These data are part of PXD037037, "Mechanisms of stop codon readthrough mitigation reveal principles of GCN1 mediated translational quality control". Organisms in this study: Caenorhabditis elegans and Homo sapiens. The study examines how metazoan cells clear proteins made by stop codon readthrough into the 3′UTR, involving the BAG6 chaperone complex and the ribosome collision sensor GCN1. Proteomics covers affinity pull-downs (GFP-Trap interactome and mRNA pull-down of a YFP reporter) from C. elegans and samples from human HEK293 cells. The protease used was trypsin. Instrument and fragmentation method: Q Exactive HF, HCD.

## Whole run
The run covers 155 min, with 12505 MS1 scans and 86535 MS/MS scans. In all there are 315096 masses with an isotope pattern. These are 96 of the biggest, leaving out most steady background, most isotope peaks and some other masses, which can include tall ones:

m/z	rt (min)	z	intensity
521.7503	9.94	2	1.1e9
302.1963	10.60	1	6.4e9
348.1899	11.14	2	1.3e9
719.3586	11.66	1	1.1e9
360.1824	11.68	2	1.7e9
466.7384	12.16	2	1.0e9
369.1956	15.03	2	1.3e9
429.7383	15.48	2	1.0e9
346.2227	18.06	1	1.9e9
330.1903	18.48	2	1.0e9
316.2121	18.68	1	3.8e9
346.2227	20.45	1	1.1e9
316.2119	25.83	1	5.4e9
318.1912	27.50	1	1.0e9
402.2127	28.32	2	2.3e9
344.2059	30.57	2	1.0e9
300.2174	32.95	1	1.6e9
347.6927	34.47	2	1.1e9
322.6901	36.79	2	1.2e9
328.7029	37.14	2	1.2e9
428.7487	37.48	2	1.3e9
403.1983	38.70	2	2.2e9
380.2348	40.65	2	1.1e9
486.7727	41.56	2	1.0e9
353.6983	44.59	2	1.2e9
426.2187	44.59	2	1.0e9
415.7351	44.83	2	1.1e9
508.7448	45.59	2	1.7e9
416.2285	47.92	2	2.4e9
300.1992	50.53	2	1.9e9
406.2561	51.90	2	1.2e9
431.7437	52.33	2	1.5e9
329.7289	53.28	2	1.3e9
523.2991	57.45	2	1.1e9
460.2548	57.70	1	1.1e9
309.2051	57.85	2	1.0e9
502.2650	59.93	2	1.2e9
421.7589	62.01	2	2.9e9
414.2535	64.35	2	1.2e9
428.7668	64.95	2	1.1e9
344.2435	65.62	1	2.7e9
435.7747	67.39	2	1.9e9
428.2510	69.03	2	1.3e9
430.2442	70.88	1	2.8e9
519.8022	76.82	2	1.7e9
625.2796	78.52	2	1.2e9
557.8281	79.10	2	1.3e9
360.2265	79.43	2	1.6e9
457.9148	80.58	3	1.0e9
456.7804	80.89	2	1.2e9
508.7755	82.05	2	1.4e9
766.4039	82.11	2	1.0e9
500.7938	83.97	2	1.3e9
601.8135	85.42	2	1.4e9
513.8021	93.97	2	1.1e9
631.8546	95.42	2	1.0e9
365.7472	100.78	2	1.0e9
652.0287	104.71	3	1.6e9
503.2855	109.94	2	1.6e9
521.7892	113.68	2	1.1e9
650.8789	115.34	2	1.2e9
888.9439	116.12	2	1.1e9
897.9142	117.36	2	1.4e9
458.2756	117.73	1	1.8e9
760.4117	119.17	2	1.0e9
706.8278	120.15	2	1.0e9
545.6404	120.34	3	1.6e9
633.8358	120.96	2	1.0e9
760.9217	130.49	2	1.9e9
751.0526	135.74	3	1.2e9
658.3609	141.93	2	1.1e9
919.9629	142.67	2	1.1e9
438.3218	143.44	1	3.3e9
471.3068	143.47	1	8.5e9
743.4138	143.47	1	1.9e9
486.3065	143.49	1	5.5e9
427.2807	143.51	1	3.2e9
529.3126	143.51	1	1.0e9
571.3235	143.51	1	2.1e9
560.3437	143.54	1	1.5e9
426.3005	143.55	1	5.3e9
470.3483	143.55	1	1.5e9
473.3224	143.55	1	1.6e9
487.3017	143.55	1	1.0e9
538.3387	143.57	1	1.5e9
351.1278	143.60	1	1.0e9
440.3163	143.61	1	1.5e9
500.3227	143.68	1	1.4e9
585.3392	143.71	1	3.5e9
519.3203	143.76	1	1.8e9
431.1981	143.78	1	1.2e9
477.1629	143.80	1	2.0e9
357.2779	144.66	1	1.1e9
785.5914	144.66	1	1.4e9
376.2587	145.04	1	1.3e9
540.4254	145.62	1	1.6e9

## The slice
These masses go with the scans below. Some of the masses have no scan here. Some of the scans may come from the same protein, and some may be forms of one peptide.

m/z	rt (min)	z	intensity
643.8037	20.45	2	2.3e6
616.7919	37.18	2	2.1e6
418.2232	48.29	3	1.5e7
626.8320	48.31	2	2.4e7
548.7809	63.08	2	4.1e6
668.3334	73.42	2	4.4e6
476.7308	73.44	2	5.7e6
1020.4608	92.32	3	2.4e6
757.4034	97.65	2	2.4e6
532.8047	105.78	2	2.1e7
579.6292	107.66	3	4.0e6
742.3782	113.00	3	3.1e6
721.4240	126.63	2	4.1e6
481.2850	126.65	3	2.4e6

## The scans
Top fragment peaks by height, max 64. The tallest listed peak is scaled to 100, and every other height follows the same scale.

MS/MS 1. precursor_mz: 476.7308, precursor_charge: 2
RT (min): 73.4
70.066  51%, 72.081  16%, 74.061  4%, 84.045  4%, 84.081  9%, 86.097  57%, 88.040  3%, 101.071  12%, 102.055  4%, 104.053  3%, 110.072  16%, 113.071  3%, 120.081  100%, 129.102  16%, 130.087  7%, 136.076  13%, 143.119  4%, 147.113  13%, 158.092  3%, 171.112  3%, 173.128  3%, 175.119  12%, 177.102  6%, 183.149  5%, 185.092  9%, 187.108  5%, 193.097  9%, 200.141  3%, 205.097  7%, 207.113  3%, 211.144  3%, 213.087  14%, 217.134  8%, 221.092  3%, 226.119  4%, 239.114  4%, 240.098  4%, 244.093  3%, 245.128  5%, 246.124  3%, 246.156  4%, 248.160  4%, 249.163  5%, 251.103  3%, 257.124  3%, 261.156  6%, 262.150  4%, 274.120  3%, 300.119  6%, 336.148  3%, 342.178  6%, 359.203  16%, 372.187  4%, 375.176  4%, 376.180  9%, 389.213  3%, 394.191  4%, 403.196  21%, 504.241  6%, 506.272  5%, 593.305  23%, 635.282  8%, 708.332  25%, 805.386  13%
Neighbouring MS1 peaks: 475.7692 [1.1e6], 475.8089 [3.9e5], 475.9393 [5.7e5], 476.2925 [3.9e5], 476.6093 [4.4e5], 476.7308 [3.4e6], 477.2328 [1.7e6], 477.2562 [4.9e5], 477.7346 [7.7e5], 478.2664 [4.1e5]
Interpretation: FPDSFPSR (secure)
Matched peaks: 175.119 -> y1; 262.150 -> y2; 359.203 -> y3; 506.272 -> y4; 593.305 -> y5; 708.332 -> y6; 805.386 -> y7; 403.196 -> y7^2+; 245.128 -> b2; 158.092 -> y1-NH3; 342.178 -> y3-NH3; 394.191 -> y7-H2O^2+; 217.134 -> a2; 185.092 -> internal PS; 213.087 -> internal PD; 300.119 -> internal PDS; 70.066 -> immonium P; 88.040 -> immonium D; 120.081 -> immonium F

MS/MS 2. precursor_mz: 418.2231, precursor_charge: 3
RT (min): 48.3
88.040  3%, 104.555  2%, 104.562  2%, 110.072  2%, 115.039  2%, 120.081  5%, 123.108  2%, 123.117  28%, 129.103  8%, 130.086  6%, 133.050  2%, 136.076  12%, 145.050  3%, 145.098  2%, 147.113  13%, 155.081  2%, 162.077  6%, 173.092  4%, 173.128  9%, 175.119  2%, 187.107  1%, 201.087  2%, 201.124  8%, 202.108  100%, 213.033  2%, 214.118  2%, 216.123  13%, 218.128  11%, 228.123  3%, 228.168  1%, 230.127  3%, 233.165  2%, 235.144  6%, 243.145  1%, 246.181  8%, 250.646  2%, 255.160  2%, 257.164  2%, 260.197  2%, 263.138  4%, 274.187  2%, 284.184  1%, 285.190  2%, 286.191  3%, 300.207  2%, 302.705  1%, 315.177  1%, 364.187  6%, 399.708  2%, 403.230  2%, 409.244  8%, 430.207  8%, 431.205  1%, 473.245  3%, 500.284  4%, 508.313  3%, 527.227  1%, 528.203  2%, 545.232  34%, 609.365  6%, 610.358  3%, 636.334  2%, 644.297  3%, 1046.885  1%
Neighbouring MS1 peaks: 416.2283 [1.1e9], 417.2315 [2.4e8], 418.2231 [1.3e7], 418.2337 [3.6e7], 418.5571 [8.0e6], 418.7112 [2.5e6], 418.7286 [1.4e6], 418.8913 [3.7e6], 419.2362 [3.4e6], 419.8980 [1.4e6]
Interpretation: RTGDDVTVYVK (secure)
Matched peaks: 147.113 -> y1; 246.181 -> y2; 409.244 -> y3; 508.313 -> y4; 609.365 -> y5; 315.177 -> b3; 430.207 -> b4; 545.232 -> b5; 644.297 -> b6; 129.103 -> y1-H2O; 130.086 -> y1-NH3; 403.230 -> y7-H2O^2+; 528.203 -> b5-NH3; 364.187 -> internal TVY; 88.040 -> immonium D; 136.076 -> immonium Y

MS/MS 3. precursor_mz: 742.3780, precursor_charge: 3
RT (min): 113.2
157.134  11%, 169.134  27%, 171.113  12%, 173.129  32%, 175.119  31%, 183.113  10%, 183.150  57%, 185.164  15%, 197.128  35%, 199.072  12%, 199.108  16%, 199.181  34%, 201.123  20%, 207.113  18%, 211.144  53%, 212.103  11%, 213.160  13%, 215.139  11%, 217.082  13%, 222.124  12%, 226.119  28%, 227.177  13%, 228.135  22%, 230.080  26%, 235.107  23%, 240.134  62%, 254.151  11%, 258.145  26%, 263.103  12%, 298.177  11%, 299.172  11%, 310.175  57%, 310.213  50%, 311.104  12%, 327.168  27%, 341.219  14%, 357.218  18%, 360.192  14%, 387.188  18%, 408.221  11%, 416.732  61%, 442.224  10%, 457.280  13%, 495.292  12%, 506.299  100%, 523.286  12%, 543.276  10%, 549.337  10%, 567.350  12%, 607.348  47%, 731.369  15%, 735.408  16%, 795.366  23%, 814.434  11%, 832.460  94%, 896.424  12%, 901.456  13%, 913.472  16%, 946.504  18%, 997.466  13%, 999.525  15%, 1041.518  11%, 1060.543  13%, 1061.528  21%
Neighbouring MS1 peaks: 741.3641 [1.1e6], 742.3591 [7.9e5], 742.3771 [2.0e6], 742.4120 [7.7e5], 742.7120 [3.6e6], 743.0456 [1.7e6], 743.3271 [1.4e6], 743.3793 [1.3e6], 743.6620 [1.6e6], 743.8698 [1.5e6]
Interpretation: EKPIVFSESFDNPQTPVYK (secure)
Matched peaks: 310.175 -> y2; 506.299 -> y4; 607.348 -> y5; 735.408 -> y6; 832.460 -> y7; 416.732 -> y7^2+; 946.504 -> y8; 1061.528 -> y9; 258.145 -> b2; 567.350 -> b5; 408.221 -> y7-NH3^2+; 240.134 -> b2-H2O; 549.337 -> b5-H2O; 913.472 -> b8-NH3; 999.525 -> b9-H2O; 298.177 -> internal TPV; 310.213 -> internal PIV; 327.168 -> internal PQT; 360.192 -> internal PVY; 457.280 -> internal PIVF; 523.286 -> internal PQTPV

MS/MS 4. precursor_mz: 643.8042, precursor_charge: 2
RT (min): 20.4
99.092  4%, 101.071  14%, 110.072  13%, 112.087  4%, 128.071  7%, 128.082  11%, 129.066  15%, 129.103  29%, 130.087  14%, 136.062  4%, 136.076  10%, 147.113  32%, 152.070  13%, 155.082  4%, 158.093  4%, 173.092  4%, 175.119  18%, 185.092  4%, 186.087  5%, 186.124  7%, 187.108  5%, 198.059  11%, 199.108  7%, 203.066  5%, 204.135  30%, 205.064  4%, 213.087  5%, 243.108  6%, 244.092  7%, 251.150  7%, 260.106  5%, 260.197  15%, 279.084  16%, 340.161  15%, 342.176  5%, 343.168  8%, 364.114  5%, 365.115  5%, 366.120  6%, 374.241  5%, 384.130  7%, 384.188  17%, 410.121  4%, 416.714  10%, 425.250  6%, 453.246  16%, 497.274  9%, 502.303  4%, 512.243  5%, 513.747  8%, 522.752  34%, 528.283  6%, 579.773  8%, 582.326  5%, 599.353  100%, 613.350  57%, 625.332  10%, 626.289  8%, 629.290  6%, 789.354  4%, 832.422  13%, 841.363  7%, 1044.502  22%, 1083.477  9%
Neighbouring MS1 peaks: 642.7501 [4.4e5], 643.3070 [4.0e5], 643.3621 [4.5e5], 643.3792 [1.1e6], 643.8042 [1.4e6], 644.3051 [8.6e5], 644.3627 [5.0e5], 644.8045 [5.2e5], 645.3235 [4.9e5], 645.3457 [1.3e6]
Interpretation: GANPDLRDEDGK (secure)
Matched peaks: 147.113 -> y1; 204.135 -> y2; 832.422 -> y7; 416.714 -> y7^2+; 1044.502 -> y9; 522.752 -> y9^2+; 579.773 -> y10^2+; 129.066 -> b2; 243.108 -> b3; 340.161 -> b4; 1083.477 -> b10; 129.103 -> y1-H2O; 130.087 -> y1-NH3; 186.124 -> y2-H2O; 187.108 -> y2-NH3; 513.747 -> y9-H2O^2+; 101.071 -> a2; 112.087 -> immonium R-NH3

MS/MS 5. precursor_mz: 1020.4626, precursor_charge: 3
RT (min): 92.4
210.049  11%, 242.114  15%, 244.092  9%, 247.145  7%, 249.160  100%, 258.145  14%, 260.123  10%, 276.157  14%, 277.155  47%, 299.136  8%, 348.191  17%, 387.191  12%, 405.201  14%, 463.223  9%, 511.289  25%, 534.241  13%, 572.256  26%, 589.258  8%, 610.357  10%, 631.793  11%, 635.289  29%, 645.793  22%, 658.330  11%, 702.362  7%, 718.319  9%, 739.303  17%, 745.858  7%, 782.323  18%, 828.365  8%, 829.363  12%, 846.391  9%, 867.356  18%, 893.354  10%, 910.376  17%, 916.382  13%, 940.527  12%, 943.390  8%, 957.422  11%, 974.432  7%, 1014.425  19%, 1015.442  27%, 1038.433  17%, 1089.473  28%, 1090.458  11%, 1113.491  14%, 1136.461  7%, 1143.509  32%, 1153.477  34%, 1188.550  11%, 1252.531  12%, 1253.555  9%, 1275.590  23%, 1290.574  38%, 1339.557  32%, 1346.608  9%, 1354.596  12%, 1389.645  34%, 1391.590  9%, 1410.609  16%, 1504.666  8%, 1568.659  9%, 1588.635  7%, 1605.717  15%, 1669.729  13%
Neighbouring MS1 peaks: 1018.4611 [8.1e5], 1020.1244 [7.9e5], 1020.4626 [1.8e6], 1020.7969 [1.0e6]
Interpretation: YLADNDSHVQFVTGTASVDQQM(ox)TEEEK as its M+1 isotope (secure)
Matched peaks: 276.157 -> y2; 405.201 -> y3; 534.241 -> y4; 635.289 -> y5; 782.323 -> y6; 910.376 -> y7; 1038.433 -> y8; 1153.477 -> y9; 1252.531 -> y10; 1339.557 -> y11; 1410.609 -> y12; 1568.659 -> y14; 1669.729 -> y15; 1391.590 -> y25^2+; 277.155 -> b2; 348.191 -> b3; 463.223 -> b4; 916.382 -> b8; 1015.442 -> b9; 1143.509 -> b10; 572.256 -> b10^2+; 1290.574 -> b11; 645.793 -> b11^2+; 1389.645 -> b12; 745.858 -> b13^2+; 258.145 -> y2-H2O; 387.191 -> y3-H2O; 893.354 -> y7-NH3; 1089.473 -> y9-CH4SO; 1136.461 -> y9-NH3; 1346.608 -> y12-CH4SO; 1605.717 -> y15-CH4SO; 249.160 -> a2; 242.114 -> internal TGT-H2O; 244.092 -> internal DQ; 247.145 -> internal FV; 260.123 -> internal TGT

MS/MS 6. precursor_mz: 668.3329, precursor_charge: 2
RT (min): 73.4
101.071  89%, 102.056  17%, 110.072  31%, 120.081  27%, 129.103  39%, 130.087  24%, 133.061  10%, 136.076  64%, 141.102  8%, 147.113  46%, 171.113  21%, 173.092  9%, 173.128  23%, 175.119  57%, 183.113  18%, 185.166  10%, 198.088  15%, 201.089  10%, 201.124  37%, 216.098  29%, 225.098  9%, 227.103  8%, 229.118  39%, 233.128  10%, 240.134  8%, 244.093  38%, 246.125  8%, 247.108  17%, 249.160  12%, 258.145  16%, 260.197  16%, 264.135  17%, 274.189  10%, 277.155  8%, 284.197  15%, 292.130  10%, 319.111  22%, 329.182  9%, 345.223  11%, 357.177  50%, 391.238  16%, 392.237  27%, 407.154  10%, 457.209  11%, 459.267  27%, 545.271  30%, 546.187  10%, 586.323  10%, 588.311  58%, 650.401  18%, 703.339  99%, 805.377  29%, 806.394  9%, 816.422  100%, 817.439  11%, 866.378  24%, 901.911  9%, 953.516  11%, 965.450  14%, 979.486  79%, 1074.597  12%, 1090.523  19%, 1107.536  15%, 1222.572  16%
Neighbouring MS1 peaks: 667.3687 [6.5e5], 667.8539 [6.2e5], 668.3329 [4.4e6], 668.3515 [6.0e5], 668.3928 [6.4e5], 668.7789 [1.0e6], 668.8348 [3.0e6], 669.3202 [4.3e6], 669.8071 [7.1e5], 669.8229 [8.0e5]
Interpretation: LDQYLDENAVR (secure)
Matched peaks: 175.119 -> y1; 274.189 -> y2; 345.223 -> y3; 459.267 -> y4; 588.311 -> y5; 703.339 -> y6; 816.422 -> y7; 979.486 -> y8; 1107.536 -> y9; 1222.572 -> y10; 229.118 -> b2; 357.177 -> b3; 1090.523 -> y9-NH3; 545.271 -> y9-H2O^2+; 201.124 -> a2; 329.182 -> a3; 171.113 -> internal AV; 216.098 -> internal DQ-CO; 244.093 -> internal DQ; 249.160 -> internal YL-CO; 264.135 -> internal QY-CO; 277.155 -> internal YL; 292.130 -> internal QY; 407.154 -> internal DQY; 101.071 -> immonium Q; 102.056 -> immonium E; 136.076 -> immonium Y

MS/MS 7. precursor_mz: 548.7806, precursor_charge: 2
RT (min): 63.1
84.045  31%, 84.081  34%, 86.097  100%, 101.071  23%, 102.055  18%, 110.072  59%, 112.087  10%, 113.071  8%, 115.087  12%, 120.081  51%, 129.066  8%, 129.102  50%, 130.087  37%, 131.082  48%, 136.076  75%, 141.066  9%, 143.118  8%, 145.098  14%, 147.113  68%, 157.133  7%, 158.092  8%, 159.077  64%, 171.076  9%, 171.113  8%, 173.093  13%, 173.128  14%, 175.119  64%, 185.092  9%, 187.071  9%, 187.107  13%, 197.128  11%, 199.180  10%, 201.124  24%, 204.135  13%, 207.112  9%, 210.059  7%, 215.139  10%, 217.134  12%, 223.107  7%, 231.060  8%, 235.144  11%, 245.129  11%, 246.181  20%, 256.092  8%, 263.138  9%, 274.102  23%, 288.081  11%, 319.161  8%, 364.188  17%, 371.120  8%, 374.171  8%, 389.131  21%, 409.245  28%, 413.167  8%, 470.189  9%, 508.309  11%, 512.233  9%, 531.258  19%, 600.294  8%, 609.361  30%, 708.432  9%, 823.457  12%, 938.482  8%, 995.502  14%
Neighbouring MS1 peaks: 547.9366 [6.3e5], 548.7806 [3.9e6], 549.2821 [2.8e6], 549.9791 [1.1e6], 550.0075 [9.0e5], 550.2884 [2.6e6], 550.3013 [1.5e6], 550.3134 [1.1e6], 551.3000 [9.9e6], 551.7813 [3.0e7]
Compared with scan 2, this peptide measures about 156.10 Da lighter. The peaks in common include scan 2's y1, y2, y3, y4 and y5. Shifted by that mass: that scan's b3 to 159.077 (b2 here), b4 to 274.102 (b3 here), b5 to 389.131 (b4 here).
Interpretation: TGDDVTVYVK (secure)
Matched peaks: 147.113 -> y1; 246.181 -> y2; 409.245 -> y3; 508.309 -> y4; 609.361 -> y5; 708.432 -> y6; 823.457 -> y7; 938.482 -> y8; 995.502 -> y9; 159.077 -> b2; 274.102 -> b3; 389.131 -> b4; 129.102 -> y1-H2O; 130.087 -> y1-NH3; 141.066 -> b2-H2O; 256.092 -> b3-H2O; 371.120 -> b4-H2O; 470.189 -> b5-H2O; 131.082 -> a2; 288.081 -> internal GDD; 364.188 -> internal TVY; 84.081 -> immonium K-NH3; 136.076 -> immonium Y

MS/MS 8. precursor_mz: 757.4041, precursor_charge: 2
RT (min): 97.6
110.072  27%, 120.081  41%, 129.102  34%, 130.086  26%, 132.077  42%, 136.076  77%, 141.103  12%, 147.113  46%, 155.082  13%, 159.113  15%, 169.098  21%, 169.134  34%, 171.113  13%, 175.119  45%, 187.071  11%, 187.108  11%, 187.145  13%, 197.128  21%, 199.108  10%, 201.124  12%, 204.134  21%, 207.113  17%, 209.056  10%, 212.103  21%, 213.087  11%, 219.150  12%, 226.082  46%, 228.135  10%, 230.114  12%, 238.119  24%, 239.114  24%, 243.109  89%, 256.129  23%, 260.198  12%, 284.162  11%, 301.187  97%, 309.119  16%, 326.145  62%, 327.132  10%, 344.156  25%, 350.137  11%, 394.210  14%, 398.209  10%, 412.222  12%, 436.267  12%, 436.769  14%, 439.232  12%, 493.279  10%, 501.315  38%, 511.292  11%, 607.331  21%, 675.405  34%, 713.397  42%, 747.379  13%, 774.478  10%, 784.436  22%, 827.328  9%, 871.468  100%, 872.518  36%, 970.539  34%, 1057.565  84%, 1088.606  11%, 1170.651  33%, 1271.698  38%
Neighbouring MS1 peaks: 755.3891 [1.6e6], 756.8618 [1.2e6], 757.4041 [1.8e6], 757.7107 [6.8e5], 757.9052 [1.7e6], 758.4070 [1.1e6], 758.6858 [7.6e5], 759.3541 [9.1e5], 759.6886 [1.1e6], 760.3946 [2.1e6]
Interpretation: NQTLSVSAPDLAAAR (secure)
Matched peaks: 175.119 -> y1; 501.315 -> y5; 713.397 -> y7; 784.436 -> y8; 871.468 -> y9; 970.539 -> y10; 1057.565 -> y11; 1170.651 -> y12; 1271.698 -> y13; 243.109 -> b2; 344.156 -> b3; 226.082 -> b2-NH3; 326.145 -> b3-H2O; 327.132 -> b3-NH3; 439.232 -> b4-H2O; 238.119 -> internal SAP-H2O; 256.129 -> internal SAP

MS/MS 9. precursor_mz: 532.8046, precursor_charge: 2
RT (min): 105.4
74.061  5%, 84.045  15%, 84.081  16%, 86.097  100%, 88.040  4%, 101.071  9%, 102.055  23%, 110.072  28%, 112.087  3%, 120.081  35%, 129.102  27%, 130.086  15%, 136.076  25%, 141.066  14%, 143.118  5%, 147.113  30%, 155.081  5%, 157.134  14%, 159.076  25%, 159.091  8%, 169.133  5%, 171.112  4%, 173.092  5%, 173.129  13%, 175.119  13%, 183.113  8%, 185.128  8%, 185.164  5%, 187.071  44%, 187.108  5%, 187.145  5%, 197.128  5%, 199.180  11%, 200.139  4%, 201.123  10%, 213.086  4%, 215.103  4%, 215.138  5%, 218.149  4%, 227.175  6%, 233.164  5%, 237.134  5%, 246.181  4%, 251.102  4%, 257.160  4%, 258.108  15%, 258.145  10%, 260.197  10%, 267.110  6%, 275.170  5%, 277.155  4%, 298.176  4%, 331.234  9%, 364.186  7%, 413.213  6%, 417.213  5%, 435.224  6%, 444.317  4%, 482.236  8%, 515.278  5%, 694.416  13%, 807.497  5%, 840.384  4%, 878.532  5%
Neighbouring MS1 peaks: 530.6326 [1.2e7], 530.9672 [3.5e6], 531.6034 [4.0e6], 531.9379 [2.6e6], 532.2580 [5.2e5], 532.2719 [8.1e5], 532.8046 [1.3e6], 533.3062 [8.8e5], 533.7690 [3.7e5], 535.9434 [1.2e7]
Interpretation: GEALSYLALK (secure)
Matched peaks: 147.113 -> y1; 260.197 -> y2; 331.234 -> y3; 444.317 -> y4; 694.416 -> y6; 807.497 -> y7; 878.532 -> y8; 187.071 -> b2; 258.108 -> b3; 129.102 -> y1-H2O; 130.086 -> y1-NH3; 159.076 -> a2; 157.134 -> internal AL-CO; 173.129 -> internal LS-CO; 183.113 -> internal LS-H2O; 185.128 -> internal AL; 201.123 -> internal LS; 251.102 -> internal SY; 277.155 -> internal YL; 364.186 -> internal LSY; 435.224 -> internal ALSY; 84.045 -> immonium E-H2O; 84.081 -> immonium K-NH3; 86.097 -> immonium L/I; 102.055 -> immonium E; 136.076 -> immonium Y

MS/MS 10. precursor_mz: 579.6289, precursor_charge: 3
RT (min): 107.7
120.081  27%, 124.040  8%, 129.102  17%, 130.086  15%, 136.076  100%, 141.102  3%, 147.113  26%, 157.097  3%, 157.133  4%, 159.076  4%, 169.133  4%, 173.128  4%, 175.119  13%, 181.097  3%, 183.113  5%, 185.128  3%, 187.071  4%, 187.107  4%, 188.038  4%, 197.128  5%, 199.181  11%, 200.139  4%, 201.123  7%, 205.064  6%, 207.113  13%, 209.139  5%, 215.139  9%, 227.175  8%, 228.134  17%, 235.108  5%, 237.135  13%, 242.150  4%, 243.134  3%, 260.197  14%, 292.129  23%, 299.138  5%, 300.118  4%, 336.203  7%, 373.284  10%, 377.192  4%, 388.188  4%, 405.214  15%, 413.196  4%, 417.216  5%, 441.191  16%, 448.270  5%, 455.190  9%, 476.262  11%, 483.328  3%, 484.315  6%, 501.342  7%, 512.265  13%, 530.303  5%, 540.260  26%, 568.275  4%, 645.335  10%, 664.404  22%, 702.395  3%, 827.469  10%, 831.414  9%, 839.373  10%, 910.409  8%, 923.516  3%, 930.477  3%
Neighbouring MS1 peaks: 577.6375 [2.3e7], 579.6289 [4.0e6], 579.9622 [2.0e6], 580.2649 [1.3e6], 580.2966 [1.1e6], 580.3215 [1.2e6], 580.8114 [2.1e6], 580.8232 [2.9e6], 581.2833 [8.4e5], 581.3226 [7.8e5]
Interpretation: GM(ox)VHVPSDAYYQLIK (secure)
Matched peaks: 147.113 -> y1; 260.197 -> y2; 373.284 -> y3; 501.342 -> y4; 664.404 -> y5; 827.469 -> y6; 205.064 -> b2; 441.191 -> b4; 540.260 -> b5; 839.373 -> b8; 910.409 -> b9; 129.102 -> y1-H2O; 130.086 -> y1-NH3; 483.328 -> y4-H2O; 484.315 -> y4-NH3; 831.414 -> y14-H2O^2+; 377.192 -> b4-CH4SO; 476.262 -> b5-CH4SO; 413.196 -> a4; 512.265 -> a5; 159.076 -> internal DA-CO; 169.133 -> internal VP-CO; 187.071 -> internal DA; 197.128 -> internal VP; 199.181 -> internal LI-CO; 207.113 -> internal AY-CO; 209.139 -> internal VH-CO; 227.175 -> internal LI; 235.108 -> internal AY; 237.135 -> internal VH; 242.150 -> internal QL; 292.129 -> internal YQ; 300.118 -> internal PSD; 336.203 -> internal VHV; 405.214 -> internal YQL; 455.190 -> internal YYQ; 568.275 -> internal YYQL; 136.076 -> immonium Y

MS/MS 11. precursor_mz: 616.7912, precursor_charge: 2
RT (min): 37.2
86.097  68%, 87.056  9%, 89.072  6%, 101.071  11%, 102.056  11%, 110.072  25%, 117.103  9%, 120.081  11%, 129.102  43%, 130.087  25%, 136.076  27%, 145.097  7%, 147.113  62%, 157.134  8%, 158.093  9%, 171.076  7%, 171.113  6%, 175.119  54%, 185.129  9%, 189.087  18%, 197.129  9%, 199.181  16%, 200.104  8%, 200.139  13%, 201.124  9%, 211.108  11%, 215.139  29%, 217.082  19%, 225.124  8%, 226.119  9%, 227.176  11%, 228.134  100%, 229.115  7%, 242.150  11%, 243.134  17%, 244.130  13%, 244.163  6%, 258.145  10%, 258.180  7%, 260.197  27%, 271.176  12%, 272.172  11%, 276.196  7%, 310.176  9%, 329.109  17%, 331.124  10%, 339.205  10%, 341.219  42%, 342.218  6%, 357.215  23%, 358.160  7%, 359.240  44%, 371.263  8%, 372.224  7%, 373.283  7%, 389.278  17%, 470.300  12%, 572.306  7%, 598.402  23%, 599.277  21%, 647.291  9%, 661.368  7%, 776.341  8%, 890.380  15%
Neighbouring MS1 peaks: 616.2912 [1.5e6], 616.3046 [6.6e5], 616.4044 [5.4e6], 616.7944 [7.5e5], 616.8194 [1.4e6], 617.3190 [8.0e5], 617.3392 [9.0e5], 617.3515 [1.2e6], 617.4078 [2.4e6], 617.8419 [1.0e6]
Interpretation: ELVNEC(cam)TNPR as its M+1 isotope (favoured)
Matched peaks: 175.119 -> y1; 272.172 -> y2; 647.291 -> y5; 776.341 -> y6; 890.380 -> y7; 243.134 -> b2; 158.093 -> y1-NH3; 225.124 -> b2-H2O; 102.056 -> a1; 215.139 -> a2; 86.097 -> immonium L/I; 87.056 -> immonium N

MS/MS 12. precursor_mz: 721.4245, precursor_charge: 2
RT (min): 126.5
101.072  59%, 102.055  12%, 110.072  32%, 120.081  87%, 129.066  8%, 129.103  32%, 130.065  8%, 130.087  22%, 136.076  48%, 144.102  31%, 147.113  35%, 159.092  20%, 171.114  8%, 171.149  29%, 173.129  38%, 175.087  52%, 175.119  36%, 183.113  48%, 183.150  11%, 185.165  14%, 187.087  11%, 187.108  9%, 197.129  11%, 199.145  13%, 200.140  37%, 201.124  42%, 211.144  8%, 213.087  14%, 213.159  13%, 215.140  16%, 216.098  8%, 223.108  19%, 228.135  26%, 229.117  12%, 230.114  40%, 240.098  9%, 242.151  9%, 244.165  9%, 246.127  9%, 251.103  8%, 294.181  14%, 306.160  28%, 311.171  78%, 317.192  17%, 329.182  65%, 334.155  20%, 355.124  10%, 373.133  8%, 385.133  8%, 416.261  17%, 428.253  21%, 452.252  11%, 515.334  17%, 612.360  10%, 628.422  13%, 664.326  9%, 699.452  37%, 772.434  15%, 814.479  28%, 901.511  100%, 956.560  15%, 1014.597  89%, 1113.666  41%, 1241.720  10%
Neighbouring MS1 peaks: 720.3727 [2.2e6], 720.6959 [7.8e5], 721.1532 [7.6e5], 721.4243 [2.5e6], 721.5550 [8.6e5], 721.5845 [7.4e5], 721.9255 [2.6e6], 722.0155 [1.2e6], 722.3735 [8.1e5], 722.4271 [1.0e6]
Interpretation: VTQVLSDALVVAAR (secure)
Matched peaks: 175.119 -> y1; 317.192 -> y3; 416.261 -> y4; 515.334 -> y5; 628.422 -> y6; 699.452 -> y7; 814.479 -> y8; 901.511 -> y9; 1014.597 -> y10; 1113.666 -> y11; 1241.720 -> y12; 201.124 -> b2; 329.182 -> b3; 428.253 -> b4; 612.360 -> y12-H2O^2+; 183.113 -> b2-H2O; 311.171 -> b3-H2O; 173.129 -> a2; 171.114 -> internal VA; 171.149 -> internal VV-CO; 185.165 -> internal VL-CO; 199.145 -> internal VV; 200.140 -> internal QV-CO; 213.159 -> internal VL; 228.135 -> internal QV; 230.114 -> internal TQ; 242.151 -> internal VAA; 101.072 -> immonium Q

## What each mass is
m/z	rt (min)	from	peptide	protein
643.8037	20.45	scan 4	GANPDLRDEDGK	hecd-1 (or a close relative)
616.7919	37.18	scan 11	ELVNEC(cam)TNPR as its M+1 isotope (uncertain)	mua-3, if the peptide is right
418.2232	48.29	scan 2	RTGDDVTVYVK	TransThyretin-Related family domain (O61522)
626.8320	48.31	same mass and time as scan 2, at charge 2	RTGDDVTVYVK	TransThyretin-Related family domain (O61522)
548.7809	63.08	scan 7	TGDDVTVYVK	TransThyretin-Related family domain (O61522)
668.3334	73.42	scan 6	LDQYLDENAVR	mua-3
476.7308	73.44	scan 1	FPDSFPSR	hecd-1
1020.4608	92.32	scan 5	YLADNDSHVQFVTGTASVDQQM(ox)TEEEK as its M+1 isotope	hecd-1
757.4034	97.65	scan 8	NQTLSVSAPDLAAAR	hecd-1
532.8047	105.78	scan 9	GEALSYLALK	hecd-1
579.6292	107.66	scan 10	GM(ox)VHVPSDAYYQLIK	mua-3
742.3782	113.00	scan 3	EKPIVFSESFDNPQTPVYK	mua-3
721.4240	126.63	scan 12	VTQVLSDALVVAAR	hecd-1
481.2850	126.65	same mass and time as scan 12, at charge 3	VTQVLSDALVVAAR	hecd-1

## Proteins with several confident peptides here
- Scans 1, 4, 5, 8, 9 and 12: 6 peptides of E3 ubiquitin-protein ligase hecd-1 (hecd-1, V6CLA2). These scans cover residues 429-440, 792-818, 1058-1065, 1074-1083, 1714-1728 and 2126-2139 of its 2648 residues. 1 of the peptides could also come from a close relative.
- Scans 2 and 7: 2 peptides of TransThyretin-Related family domain (CELE_F17E9.4, O61522). These scans cover residues 108-118 of its 141 residues.
- Scans 3, 6 and 10: 3 peptides of Transmembrane cell adhesion receptor mua-3 (mua-3, P34576). These scans cover residues 3064-3082, 3138-3152 and 3525-3535 of its 3767 residues. Scan 11 may belong here too.